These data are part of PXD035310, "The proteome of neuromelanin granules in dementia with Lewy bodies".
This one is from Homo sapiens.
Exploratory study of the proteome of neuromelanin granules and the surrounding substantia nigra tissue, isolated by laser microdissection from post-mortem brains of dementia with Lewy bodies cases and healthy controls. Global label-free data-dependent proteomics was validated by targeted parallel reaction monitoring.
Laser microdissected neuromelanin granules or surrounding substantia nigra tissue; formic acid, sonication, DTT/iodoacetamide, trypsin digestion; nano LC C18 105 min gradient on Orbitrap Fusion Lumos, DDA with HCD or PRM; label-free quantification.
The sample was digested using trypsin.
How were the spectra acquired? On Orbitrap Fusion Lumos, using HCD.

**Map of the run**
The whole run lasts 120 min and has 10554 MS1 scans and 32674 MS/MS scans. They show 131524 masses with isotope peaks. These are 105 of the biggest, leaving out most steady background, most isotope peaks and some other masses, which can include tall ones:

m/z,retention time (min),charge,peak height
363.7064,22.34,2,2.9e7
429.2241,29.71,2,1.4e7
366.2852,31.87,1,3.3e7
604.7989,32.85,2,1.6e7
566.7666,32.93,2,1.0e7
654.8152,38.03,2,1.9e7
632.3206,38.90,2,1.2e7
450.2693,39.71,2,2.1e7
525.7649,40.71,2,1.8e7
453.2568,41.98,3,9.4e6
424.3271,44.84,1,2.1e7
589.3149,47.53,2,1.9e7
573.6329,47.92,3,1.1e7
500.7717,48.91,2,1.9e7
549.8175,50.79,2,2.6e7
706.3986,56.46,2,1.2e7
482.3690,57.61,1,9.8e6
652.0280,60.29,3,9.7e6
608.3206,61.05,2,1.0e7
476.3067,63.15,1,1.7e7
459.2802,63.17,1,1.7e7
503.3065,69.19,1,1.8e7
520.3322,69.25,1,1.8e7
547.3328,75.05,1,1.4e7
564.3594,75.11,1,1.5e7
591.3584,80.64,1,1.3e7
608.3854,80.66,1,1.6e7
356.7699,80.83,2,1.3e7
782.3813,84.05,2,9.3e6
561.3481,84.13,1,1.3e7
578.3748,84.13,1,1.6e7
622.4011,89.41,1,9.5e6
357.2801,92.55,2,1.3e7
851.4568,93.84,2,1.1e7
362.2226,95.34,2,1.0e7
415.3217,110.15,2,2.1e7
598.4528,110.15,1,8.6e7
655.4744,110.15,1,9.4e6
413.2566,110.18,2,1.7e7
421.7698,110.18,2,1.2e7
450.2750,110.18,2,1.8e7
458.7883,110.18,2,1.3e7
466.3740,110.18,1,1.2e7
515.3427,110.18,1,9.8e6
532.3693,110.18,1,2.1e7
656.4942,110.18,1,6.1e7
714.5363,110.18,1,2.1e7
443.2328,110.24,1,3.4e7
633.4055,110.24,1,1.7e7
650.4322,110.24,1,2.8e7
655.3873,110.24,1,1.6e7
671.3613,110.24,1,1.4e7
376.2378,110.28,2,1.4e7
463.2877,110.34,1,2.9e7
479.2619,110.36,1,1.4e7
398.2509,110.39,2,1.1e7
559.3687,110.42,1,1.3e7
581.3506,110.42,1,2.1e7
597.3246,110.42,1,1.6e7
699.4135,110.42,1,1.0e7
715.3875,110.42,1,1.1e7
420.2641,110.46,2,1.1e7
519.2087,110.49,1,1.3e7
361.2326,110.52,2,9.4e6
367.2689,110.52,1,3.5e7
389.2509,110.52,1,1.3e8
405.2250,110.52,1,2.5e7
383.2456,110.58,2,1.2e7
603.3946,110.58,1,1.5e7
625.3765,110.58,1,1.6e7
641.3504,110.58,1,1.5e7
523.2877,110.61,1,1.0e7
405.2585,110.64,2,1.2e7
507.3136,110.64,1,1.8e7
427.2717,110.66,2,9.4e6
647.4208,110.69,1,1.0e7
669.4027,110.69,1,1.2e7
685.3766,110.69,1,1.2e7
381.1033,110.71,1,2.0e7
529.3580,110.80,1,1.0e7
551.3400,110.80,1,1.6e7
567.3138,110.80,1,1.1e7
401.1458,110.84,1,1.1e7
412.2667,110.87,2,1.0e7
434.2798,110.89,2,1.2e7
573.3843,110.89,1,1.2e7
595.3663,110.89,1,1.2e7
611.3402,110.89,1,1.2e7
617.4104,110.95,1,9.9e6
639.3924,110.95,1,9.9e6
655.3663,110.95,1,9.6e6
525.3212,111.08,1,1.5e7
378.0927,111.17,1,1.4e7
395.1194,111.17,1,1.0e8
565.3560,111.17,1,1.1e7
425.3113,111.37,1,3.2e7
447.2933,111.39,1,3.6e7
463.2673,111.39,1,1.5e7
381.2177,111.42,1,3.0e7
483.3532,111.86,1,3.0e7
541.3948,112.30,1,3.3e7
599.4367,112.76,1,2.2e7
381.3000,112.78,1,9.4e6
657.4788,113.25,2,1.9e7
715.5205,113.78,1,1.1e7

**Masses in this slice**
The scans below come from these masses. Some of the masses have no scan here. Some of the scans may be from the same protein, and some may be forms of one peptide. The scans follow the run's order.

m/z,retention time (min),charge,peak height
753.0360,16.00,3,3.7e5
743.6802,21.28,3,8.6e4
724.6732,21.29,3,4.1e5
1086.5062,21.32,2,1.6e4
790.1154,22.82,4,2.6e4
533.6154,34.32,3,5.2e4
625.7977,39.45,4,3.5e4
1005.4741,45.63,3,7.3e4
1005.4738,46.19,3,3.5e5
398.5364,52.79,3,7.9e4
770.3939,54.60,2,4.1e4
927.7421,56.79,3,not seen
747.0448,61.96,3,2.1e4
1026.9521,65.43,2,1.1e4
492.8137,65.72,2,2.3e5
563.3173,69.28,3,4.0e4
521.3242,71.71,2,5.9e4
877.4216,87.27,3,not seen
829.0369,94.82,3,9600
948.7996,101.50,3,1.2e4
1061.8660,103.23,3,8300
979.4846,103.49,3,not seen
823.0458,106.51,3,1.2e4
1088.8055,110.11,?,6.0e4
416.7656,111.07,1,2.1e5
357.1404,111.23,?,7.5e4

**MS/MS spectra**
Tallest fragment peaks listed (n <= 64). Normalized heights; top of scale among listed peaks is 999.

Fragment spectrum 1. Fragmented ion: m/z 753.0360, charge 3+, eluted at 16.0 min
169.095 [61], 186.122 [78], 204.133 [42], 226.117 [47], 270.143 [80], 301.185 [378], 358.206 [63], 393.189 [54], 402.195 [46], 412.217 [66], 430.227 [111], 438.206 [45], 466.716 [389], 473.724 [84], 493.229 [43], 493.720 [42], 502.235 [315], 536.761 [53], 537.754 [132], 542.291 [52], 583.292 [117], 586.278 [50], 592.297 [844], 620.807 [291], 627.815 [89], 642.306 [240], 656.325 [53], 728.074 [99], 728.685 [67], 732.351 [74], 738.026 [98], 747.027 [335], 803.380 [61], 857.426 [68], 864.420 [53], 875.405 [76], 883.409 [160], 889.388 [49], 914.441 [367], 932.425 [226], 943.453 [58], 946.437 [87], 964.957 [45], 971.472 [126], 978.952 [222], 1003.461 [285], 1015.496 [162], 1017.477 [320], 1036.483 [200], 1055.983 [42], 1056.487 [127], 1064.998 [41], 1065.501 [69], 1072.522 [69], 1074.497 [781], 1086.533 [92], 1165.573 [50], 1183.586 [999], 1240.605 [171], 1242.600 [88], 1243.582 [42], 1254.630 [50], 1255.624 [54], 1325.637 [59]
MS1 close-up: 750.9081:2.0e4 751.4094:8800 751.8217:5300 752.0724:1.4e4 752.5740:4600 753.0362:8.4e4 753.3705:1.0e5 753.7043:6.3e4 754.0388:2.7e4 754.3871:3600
Peak assignments:
1183.586  y12
592.297  y12++
1074.497  b11
466.716  b9++
301.185  y3
747.027  precursor-H2O+++
502.235  b10++
1003.461  b10
642.306  y6
932.425  b9
978.952  b20++
1036.483  y22++
1015.496  y10
537.754  b11++
1056.487  b11-H2O
583.292  y12-H2O++
430.227  y4
1086.533  y11
627.815  y13++
270.143  internal PAT
186.122  b1
732.351  b7
857.426  y8
412.217  y4-H2O
803.380  b8
169.095  internal AP
943.453  y20++
393.189  b8-H2O++
1255.624  y13 isotope
864.420  y18++
542.291  internal PATGSK
1254.630  y13
1165.573  y12-H2O
586.278  b12++
226.117  b2-NH3
402.195  b8++
493.229  b10-H2O++
1055.983  b22++
204.133  y2
493.720  b10-NH3++
Proposed peptides:
1) [+57.0215]-KGEGTTTAEAAPATGSKPDEPGK (prob. 50%)
2) K[+57.0215]GEGTTTAEAAPATGSKPDEPGK (prob. 20%)

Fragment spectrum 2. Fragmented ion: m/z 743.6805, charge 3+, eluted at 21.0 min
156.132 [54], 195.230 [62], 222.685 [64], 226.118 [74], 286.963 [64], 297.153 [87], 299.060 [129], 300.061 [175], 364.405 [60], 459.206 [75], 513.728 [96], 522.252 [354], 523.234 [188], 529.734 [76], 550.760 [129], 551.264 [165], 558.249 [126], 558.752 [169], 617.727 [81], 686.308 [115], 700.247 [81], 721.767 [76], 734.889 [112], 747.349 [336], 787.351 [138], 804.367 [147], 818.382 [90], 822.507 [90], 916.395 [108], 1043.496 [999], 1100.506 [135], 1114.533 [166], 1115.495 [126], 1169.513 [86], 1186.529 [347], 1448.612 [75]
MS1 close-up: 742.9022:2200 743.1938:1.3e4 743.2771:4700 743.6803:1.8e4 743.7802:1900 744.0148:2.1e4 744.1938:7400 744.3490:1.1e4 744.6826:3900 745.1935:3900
Peak assignments: no ion series assigned
Proposed peptides: no peptide assigned

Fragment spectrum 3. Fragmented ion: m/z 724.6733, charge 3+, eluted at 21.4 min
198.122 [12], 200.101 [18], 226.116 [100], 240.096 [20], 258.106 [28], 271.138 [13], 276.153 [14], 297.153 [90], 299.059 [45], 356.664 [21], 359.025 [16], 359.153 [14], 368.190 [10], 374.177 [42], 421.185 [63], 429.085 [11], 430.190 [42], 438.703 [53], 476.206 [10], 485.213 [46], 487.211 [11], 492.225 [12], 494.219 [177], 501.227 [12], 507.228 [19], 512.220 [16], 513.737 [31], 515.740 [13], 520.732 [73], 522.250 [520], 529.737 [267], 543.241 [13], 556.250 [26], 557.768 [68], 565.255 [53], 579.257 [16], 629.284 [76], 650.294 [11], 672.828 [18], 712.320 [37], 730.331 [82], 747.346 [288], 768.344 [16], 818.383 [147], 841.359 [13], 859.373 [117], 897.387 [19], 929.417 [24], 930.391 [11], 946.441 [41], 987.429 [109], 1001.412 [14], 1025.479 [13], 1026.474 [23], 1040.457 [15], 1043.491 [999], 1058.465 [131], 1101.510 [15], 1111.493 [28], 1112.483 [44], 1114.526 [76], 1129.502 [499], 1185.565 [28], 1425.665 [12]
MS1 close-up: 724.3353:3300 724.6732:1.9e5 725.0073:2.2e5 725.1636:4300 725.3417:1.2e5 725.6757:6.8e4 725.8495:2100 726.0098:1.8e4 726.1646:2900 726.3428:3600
Peak assignments:
1043.491  y10
522.250  y10++
1129.502  b12
747.346  y7
529.737  b11++
494.219  b10++
818.383  y8
1058.465  b11
859.373  b9
987.429  b10
226.116  internal PQ
297.153  b3-H2O
730.331  b8
629.284  b7
1114.526  y11
520.732  b11-H2O++
557.768  y11++
421.185  b9-H2O++
565.255  b12++
485.213  b10-H2O++
1112.483  b12-NH3
430.190  b9++
374.177  y7++
946.441  y9
712.320  b8-H2O
513.737  y10-NH3++
258.106  internal EQ
1185.565  y12
1111.493  b12-H2O
556.250  b12-H2O++
929.417  y19++
1026.474  y10-NH3
356.664  b8-H2O++
240.096  internal EQ-H2O
200.101  internal QA
579.257  y5
1101.510  a12
1040.457  b11-H2O
359.153  internal TEQ
276.153  y2
271.138  internal QAA
841.359  b9-H2O
1025.479  y10-H2O
492.225  y4
198.122  internal PQ-CO
650.294  y6
487.211  b5
368.190  internal QAAP
Proposed peptides:
1) KGEGDAATEQAAPQAPASSEEK (prob. 99%)

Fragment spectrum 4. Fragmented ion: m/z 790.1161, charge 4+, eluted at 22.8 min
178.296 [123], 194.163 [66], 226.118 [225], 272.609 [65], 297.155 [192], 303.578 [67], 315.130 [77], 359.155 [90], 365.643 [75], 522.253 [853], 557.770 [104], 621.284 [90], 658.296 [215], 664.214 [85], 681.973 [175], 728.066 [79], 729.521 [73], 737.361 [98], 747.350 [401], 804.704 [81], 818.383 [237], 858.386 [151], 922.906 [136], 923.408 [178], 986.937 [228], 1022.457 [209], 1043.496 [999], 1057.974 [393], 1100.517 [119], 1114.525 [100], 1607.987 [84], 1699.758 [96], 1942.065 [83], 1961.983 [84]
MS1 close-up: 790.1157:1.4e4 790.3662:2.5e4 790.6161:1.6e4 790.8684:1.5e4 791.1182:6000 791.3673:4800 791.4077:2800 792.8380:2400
Peak assignments: no ion series assigned
Proposed peptides: no reliable match

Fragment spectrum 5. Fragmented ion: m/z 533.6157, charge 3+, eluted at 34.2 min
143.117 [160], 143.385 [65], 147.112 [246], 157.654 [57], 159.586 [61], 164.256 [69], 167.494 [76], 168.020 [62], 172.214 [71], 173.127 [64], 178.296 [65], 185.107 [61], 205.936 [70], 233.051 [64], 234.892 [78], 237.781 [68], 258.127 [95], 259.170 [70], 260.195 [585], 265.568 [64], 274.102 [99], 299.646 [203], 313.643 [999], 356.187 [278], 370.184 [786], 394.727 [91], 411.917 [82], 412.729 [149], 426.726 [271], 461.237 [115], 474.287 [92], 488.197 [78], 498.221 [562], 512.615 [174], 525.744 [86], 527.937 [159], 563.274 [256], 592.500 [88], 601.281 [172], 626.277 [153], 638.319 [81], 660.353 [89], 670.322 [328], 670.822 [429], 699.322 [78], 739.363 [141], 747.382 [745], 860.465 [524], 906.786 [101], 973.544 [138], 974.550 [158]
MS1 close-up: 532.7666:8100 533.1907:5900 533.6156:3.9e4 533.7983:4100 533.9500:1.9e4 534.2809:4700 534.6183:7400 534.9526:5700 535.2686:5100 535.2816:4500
Peak assignments:
313.643  b5++
370.184  b6++
747.382  y7
260.195  y2
498.221  b4
860.465  y8
670.822  b12++ isotope
670.322  b12++
426.726  b7++
563.274  b10++
147.112  y1
527.937  precursor-NH3+++
974.550  y9 isotope
626.277  b5
739.363  b6
973.544  y9
461.237  b8-H2O++
274.102  internal SAD
474.287  y4
660.353  y6
Proposed peptides:
1) M[+15.9949]RGHQLLSADVDIK (prob. 99%)

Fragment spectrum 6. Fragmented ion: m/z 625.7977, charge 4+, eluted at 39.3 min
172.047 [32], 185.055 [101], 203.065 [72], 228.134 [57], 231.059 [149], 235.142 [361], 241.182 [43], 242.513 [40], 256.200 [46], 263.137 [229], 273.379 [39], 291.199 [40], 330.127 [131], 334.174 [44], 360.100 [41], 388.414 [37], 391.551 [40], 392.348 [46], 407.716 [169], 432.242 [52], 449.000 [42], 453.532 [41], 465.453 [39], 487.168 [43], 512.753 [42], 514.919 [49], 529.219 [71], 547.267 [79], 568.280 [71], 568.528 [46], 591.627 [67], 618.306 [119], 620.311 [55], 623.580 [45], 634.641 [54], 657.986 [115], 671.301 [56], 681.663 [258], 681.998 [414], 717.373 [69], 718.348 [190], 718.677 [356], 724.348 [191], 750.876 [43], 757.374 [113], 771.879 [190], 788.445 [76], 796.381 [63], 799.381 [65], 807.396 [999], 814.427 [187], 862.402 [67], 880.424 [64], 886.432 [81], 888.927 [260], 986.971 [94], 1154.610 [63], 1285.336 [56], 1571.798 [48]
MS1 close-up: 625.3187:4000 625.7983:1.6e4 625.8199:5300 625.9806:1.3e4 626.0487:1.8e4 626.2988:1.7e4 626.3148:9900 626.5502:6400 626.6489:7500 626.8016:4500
Peak assignments:
681.998  y20+++ isotope
681.663  y20+++
724.348  y21+++
814.427  y8
407.716  y8++
231.059  b2
330.127  b3
618.306  y6
657.986  y19+++
757.374  y22+++
886.432  y17++
547.267  y5
203.065  a2
568.280  y22++++
529.219  b5
717.373  y7
620.311  y12-H2O++
432.242  y4
568.528  y22++++ isotope
750.876  y14++
Proposed peptides:
1) DDVQAAEAEAN[+0.9840]KKDEAPVADGVEK (prob. 85%)

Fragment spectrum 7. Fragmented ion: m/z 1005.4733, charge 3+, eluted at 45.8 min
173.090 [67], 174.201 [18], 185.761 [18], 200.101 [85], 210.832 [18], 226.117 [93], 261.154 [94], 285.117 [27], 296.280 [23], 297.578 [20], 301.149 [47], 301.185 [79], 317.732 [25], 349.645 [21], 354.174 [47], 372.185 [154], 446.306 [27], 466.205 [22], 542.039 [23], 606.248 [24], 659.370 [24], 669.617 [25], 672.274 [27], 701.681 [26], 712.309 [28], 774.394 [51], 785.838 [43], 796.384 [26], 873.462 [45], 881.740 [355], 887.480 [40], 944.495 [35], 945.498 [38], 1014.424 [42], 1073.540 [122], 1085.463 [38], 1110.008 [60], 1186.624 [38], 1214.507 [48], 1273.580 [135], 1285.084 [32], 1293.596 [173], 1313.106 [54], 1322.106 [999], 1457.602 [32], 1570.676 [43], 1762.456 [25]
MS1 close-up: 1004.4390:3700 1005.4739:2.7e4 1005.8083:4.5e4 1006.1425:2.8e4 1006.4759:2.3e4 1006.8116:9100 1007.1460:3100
Peak assignments:
1322.106  y24++
372.185  b4
1273.580  y23++
1073.540  y9
226.117  b3-H2O
200.101  internal AQ
301.185  y2
173.090  b2
1110.008  y20++
1313.106  y24-H2O++
774.394  y6
301.149  internal TAQ
354.174  b4-H2O
873.462  y7
1186.624  y10
945.498  y8 isotope
944.495  y8
796.384  b8
659.370  y5
Proposed peptides:
1) ATAQPPTETGESSQAEENIEAVDETKPK[+57.0215] (prob. 25%)

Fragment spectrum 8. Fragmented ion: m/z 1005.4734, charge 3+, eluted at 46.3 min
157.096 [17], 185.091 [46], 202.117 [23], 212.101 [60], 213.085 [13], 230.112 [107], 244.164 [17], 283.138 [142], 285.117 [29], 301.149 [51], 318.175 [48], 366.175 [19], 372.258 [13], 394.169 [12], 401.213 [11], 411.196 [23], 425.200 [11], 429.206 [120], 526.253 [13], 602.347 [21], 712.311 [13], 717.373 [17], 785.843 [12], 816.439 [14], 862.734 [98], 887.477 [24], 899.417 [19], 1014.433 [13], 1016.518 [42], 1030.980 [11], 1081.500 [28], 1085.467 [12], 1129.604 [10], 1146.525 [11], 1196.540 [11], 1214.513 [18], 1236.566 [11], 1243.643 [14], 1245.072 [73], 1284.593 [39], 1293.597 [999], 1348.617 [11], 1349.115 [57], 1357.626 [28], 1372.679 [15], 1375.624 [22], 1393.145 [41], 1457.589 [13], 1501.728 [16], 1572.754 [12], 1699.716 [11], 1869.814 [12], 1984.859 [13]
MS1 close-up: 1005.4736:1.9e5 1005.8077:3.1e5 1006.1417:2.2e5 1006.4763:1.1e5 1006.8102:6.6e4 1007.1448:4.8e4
Peak assignments:
1293.597  y24++
283.138  b3-H2O
429.206  b4
230.112  b2
1245.072  y23++
212.101  b2-H2O
1349.115  y25-NH3++
301.149  b3
1016.518  y9
1393.145  y26++
1284.593  y24-H2O++
1081.500  y20++
1357.626  y25++
887.477  y8
202.117  a2
411.196  b4-H2O
602.347  y5
717.373  y6
244.164  y2
1501.728  y13
1372.679  y12
816.439  y7
1243.643  y11
372.258  y3
526.253  b5
1572.754  y14
1196.540  y22++
1348.617  y25-H2O++
401.213  a4
1236.566  y23-NH3++
425.200  internal PPTE
1030.980  y19++
1129.604  y10
Proposed peptides:
1) [+57.0215]-ATAQPPTETGESSQAEENIEAVDETKPK (prob. 75%)

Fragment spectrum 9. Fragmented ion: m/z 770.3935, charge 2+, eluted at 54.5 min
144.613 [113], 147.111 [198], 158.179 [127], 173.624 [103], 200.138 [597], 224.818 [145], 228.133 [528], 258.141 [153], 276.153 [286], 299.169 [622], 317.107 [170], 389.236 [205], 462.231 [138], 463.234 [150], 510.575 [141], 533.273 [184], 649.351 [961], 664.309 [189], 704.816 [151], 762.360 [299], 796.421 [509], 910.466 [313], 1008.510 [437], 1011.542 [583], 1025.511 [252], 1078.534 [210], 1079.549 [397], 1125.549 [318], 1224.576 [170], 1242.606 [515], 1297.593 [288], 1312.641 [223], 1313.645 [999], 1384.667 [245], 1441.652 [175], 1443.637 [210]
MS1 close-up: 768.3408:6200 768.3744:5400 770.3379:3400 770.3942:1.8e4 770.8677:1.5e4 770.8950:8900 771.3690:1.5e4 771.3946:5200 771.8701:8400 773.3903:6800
Peak assignments:
299.169  b3
200.138  a2
228.133  b2
1312.641  y11
1078.534  y9
147.111  y1
533.273  b5
1224.576  y10-NH3
258.141  y2-NH3
462.231  b4
Proposed peptides:
1) [+57.0215]-VAAYAAQLEQYQK (prob. 40%)

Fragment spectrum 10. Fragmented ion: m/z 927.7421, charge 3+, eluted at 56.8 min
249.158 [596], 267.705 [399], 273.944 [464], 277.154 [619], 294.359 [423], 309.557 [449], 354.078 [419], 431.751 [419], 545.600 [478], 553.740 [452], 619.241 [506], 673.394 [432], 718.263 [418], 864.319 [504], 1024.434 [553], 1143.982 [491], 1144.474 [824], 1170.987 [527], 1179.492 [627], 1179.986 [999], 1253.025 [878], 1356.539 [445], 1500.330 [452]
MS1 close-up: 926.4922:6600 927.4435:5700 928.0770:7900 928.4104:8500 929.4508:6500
Peak assignments: no ion series assigned
Proposed peptides: unassigned

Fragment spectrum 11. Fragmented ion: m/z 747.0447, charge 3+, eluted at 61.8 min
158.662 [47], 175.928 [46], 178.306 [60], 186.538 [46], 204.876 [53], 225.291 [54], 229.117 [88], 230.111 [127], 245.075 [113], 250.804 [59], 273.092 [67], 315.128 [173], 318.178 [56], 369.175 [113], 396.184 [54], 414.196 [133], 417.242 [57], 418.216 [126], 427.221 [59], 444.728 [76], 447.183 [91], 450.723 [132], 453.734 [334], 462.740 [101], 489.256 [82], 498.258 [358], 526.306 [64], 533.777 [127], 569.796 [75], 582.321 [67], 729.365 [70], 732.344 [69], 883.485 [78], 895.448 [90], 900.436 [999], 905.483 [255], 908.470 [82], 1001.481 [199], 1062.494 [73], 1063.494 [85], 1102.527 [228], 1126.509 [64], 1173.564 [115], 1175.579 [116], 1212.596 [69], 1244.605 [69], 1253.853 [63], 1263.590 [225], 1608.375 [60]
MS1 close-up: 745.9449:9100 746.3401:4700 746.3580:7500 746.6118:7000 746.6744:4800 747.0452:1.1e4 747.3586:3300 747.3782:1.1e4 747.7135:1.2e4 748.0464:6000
Peak assignments:
900.436  y9
1102.527  y11
1001.481  y10
315.128  b3
414.196  b4
450.723  y9++
1173.564  y12
369.175  internal PAAE
732.344  y7
1244.605  y13
417.242  y4
396.184  b4-H2O
Proposed peptides:
1) QADVPAAVTAAAATTPAAEDAAAK[+57.0215] (prob. 10%)
2) QADVPAAVTAAAATTPAAED[+57.0215]AAAK (prob. 10%)
3) QADVPAAVTAAAATTPAAE[+57.0215]DAAAK (prob. 5%)

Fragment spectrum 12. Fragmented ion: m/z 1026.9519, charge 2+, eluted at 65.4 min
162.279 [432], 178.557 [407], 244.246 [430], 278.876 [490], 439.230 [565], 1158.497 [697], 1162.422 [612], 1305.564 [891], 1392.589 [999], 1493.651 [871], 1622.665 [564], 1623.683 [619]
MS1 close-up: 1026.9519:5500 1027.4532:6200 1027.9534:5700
Peak assignments:
1392.589  y11
1305.564  y10
1493.651  y12
1158.497  y9
1622.665  y13
Proposed peptides:
1) ESLTETSFESM[+15.9949]IEYENK (prob. 90%)

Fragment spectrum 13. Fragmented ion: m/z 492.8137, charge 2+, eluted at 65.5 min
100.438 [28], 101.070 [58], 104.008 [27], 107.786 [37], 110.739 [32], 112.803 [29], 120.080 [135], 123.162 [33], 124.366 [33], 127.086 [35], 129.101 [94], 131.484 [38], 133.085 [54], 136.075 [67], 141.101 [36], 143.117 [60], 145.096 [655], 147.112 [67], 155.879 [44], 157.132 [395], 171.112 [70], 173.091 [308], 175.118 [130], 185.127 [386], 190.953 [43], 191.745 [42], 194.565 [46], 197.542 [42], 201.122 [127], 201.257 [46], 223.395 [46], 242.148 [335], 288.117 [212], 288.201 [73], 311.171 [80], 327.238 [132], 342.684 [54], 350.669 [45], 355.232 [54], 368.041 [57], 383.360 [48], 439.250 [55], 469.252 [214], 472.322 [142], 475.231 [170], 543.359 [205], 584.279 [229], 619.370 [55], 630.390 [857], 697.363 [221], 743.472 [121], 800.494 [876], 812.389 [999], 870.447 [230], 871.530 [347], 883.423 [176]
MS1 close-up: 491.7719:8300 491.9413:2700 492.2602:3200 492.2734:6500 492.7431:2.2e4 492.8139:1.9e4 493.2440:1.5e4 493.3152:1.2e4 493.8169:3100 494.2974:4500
Peak assignments:
800.494  y8
630.390  y6
157.132  a2
185.127  b2
871.530  y9
242.148  b3
543.359  y5
472.322  y4
327.238  a4
175.118  y1
201.122  internal LS
743.472  y7
288.201  y2
171.112  internal GL
143.117  internal GL-CO
355.232  b4
Proposed peptides:
1) LAGLSAALLR (prob. 99%)

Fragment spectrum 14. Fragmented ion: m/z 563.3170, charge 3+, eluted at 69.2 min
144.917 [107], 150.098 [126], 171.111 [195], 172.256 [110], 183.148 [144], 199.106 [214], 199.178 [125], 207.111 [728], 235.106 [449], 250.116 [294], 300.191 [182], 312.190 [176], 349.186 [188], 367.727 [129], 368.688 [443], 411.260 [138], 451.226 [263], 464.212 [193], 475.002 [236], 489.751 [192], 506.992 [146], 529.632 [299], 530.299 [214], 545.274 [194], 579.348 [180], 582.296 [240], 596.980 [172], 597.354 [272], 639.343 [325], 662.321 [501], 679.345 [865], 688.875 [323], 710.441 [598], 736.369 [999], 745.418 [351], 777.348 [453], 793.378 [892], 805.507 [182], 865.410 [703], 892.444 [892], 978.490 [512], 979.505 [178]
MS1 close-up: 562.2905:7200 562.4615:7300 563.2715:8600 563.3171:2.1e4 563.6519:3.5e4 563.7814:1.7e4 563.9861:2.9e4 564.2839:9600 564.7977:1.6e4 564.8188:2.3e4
Peak assignments:
736.369  y7
679.345  y6
865.410  y8
710.441  b7
978.490  y9
662.321  y6-NH3
368.688  y7++
745.418  y14++
639.343  y12++
688.875  y13++
529.632  y15+++
597.354  b6
582.296  y5
199.106  b2
171.111  a2
489.751  y9++
805.507  b8-H2O
300.191  internal LVS
579.348  b6-H2O
312.190  b3
411.260  b4
Proposed peptides:
1) TPLVSVLLEGPPH[+57.0215]SGK (prob. 60%)
2) TPLVSVLLEGPPHSGK[+57.0215] (prob. 10%)

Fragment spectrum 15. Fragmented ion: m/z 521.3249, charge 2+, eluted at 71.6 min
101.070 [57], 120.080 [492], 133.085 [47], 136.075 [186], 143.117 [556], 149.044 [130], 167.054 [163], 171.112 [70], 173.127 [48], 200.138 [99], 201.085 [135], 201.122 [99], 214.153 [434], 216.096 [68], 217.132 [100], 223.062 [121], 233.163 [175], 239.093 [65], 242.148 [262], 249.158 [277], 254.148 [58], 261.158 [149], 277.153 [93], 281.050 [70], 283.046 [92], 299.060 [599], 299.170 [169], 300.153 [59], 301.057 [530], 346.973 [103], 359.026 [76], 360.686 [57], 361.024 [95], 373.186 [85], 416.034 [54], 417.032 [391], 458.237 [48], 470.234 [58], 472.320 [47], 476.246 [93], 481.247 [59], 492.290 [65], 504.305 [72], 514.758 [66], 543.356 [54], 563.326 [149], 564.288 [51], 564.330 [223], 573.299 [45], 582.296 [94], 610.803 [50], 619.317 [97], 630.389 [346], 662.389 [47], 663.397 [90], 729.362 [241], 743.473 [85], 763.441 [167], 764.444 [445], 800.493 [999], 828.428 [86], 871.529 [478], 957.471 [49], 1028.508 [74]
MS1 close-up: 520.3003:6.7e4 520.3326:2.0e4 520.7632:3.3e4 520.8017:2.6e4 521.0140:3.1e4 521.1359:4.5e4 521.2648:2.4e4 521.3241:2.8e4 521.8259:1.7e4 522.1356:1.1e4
Against scan 13, the neutral mass is about 57.02 Da heavier. Shared peaks include scan 13's y4, y5, y6, y7, y8 and y9. Shifted by that mass: scan 13's b2 to 242.148, b3 to 299.170.
Peak assignments:
800.493  y8
143.117  a1
871.529  y9
214.153  a2
630.389  y6
242.148  b2
299.170  b3
743.473  y7
171.112  b1
543.356  y5
472.320  y4
Proposed peptides:
1) [+57.0215]-LAGLSAALLR (prob. 80%)

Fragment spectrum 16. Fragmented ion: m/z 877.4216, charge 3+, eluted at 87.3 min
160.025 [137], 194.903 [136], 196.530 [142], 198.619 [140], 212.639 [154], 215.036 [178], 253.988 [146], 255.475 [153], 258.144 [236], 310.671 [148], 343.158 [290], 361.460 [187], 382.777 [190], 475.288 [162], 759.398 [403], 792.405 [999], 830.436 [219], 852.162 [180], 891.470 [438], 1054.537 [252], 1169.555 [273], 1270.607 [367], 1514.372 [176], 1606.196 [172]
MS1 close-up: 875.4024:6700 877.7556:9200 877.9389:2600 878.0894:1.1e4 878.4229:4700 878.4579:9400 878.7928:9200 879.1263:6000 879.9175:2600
Peak assignments:
792.405  y7
891.470  y8
759.398  b7
1270.607  y11
343.158  internal DNL
1169.555  y10
1054.537  y9
830.436  b8
475.288  y4
Proposed peptides:
1) TSNPFLVAAQDSETDYVTTDNLTK (prob. 90%)

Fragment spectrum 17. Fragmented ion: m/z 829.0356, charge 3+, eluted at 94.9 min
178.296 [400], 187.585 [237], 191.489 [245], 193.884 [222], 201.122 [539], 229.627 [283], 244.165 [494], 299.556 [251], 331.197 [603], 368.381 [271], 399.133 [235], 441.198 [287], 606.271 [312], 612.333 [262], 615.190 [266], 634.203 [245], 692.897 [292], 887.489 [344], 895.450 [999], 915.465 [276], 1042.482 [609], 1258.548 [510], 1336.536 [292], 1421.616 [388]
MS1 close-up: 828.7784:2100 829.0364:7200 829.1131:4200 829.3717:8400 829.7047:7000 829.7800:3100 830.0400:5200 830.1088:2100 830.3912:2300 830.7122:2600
Peak assignments:
895.450  y9
1042.482  y10
331.197  y3
201.122  a2
1258.548  y12
244.165  y2
1421.616  y13
606.271  b5
441.198  b4-H2O
Proposed peptides:
1) DLTEFSELEYSEM[+15.9949]GSSFSVSPK (prob. 90%)

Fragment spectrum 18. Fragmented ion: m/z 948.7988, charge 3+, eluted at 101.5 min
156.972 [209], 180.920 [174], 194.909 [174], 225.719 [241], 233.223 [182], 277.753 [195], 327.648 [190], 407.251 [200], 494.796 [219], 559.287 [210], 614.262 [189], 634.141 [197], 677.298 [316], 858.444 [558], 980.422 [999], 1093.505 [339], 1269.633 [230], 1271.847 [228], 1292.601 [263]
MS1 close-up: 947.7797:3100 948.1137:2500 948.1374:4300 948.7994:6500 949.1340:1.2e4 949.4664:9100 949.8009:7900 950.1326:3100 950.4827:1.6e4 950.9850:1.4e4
Peak assignments:
980.422  y9
858.444  b8
1093.505  y10
677.298  y6
1292.601  y13
559.287  internal PAAATF
Proposed peptides:
1) WLPAAATFPVQDPASGAALGM[+15.9949]VADC[+57.0215]GVR (prob. 60%)

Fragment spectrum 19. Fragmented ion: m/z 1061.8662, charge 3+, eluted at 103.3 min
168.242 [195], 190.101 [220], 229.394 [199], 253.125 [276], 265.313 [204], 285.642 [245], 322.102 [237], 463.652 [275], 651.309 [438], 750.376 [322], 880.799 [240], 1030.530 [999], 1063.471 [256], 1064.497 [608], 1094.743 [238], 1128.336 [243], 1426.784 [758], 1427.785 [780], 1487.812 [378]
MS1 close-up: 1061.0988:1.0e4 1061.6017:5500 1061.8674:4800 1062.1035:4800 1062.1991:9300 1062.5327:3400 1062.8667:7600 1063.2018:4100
Peak assignments:
1030.530  b10
1064.497  y11
651.309  y7
750.376  y8
253.125  y5-H2O++
Proposed peptides:
1) RVSM[+15.9949]ELGGLAPFIVFDSANVDQAVAGAM[+15.9949]ASK (prob. 60%)

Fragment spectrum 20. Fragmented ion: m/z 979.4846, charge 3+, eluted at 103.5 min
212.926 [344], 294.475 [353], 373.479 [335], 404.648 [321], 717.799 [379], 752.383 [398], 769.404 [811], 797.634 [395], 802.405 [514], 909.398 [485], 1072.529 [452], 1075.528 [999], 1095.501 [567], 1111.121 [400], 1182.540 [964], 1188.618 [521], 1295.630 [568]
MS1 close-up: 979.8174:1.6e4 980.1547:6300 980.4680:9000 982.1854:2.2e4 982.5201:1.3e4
Peak assignments:
1075.528  y21-H2O++
1182.540  y11
769.404  b7
1295.630  y12
1095.501  y10
909.398  y8
1072.529  b10
752.383  b7-NH3
Proposed peptides:
1) VAEQLEVGM[+15.9949]VGVNEGLISSVEC[+57.0215]P[+15.9949]FGGVK (prob. 35%)

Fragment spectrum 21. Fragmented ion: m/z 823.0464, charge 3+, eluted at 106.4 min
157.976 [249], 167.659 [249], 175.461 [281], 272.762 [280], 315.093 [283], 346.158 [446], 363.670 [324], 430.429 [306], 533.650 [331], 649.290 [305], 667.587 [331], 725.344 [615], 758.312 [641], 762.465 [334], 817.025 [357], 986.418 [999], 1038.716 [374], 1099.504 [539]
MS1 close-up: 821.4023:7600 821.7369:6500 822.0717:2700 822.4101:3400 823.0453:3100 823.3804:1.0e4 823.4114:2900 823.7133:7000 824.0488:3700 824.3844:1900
Peak assignments:
986.418  y8
758.312  y6
725.344  b7
1099.504  y9
Proposed peptides:
1) ADPQEAINC[+57.0215]LNAAIDIYTDM[+15.9949]GR (prob. 60%)

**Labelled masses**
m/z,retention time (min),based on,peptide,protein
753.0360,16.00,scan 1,[+57.0215]-KGEGTTTAEAAPATGSKPDEPGK (uncertain),"GAP43, if the peptide is right"
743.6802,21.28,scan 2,unlabelled,-
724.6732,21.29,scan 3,KGEGDAATEQAAPQAPASSEEK,GAP43
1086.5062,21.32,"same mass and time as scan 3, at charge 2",KGEGDAATEQAAPQAPASSEEK,GAP43
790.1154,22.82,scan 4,unlabelled,-
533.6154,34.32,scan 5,M[+15.9949]RGHQLLSADVDIK,NSF
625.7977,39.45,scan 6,DDVQAAEAEAN[+0.9840]KKDEAPVADGVEK,GAP43
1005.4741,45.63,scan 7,ATAQPPTETGESSQAEENIEAVDETKPK[+57.0215] (only a guess),"GAP43, if the peptide is right"
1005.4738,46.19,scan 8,[+57.0215]-ATAQPPTETGESSQAEENIEAVDETKPK (uncertain),"GAP43, if the peptide is right"
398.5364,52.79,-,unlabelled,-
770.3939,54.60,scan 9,[+57.0215]-VAAYAAQLEQYQK (only a guess),"NAPB, if the peptide is right"
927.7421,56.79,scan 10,unlabelled,-
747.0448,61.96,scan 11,QADVPAAVTAAAATTPAAEDAAAK[+57.0215] (only a guess),"GAP43, if the peptide is right"
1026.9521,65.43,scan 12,ESLTETSFESM[+15.9949]IEYENK,RTN4
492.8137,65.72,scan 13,LAGLSAALLR,ALDH5A1
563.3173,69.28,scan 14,TPLVSVLLEGPPH[+57.0215]SGK (uncertain),"NSF, if the peptide is right"
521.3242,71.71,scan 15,[+57.0215]-LAGLSAALLR (uncertain),"ALDH5A1, if the peptide is right"
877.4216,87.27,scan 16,TSNPFLVAAQDSETDYVTTDNLTK,RTN4
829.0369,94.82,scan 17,DLTEFSELEYSEM[+15.9949]GSSFSVSPK,RTN4
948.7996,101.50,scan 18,WLPAAATFPVQDPASGAALGM[+15.9949]VADC[+57.0215]GVR (uncertain),"ALDH5A1, if the peptide is right"
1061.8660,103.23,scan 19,RVSM[+15.9949]ELGGLAPFIVFDSANVDQAVAGAM[+15.9949]ASK (uncertain),"ALDH5A1, if the peptide is right"
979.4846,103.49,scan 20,VAEQLEVGM[+15.9949]VGVNEGLISSVEC[+57.0215]P[+15.9949]FGGVK (only a guess),"ALDH5A1, if the peptide is right"
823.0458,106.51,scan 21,ADPQEAINC[+57.0215]LNAAIDIYTDM[+15.9949]GR (uncertain),"NAPB, if the peptide is right"
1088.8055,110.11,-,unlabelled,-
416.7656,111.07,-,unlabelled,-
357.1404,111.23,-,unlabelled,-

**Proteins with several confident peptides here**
- Scans 3 and 6: 2 peptides of Neuromodulin (GAP43, P17677). These scans cover residues 57-80 and 113-134 of its 238 residues. Scans 1, 7, 8 and 11 may belong here too.
- Scans 12, 16 and 17: 3 peptides of Reticulon-4 (RTN4, Q9NQC3). These scans cover residues 288-309, 514-537 and 769-785 of its 1192 residues.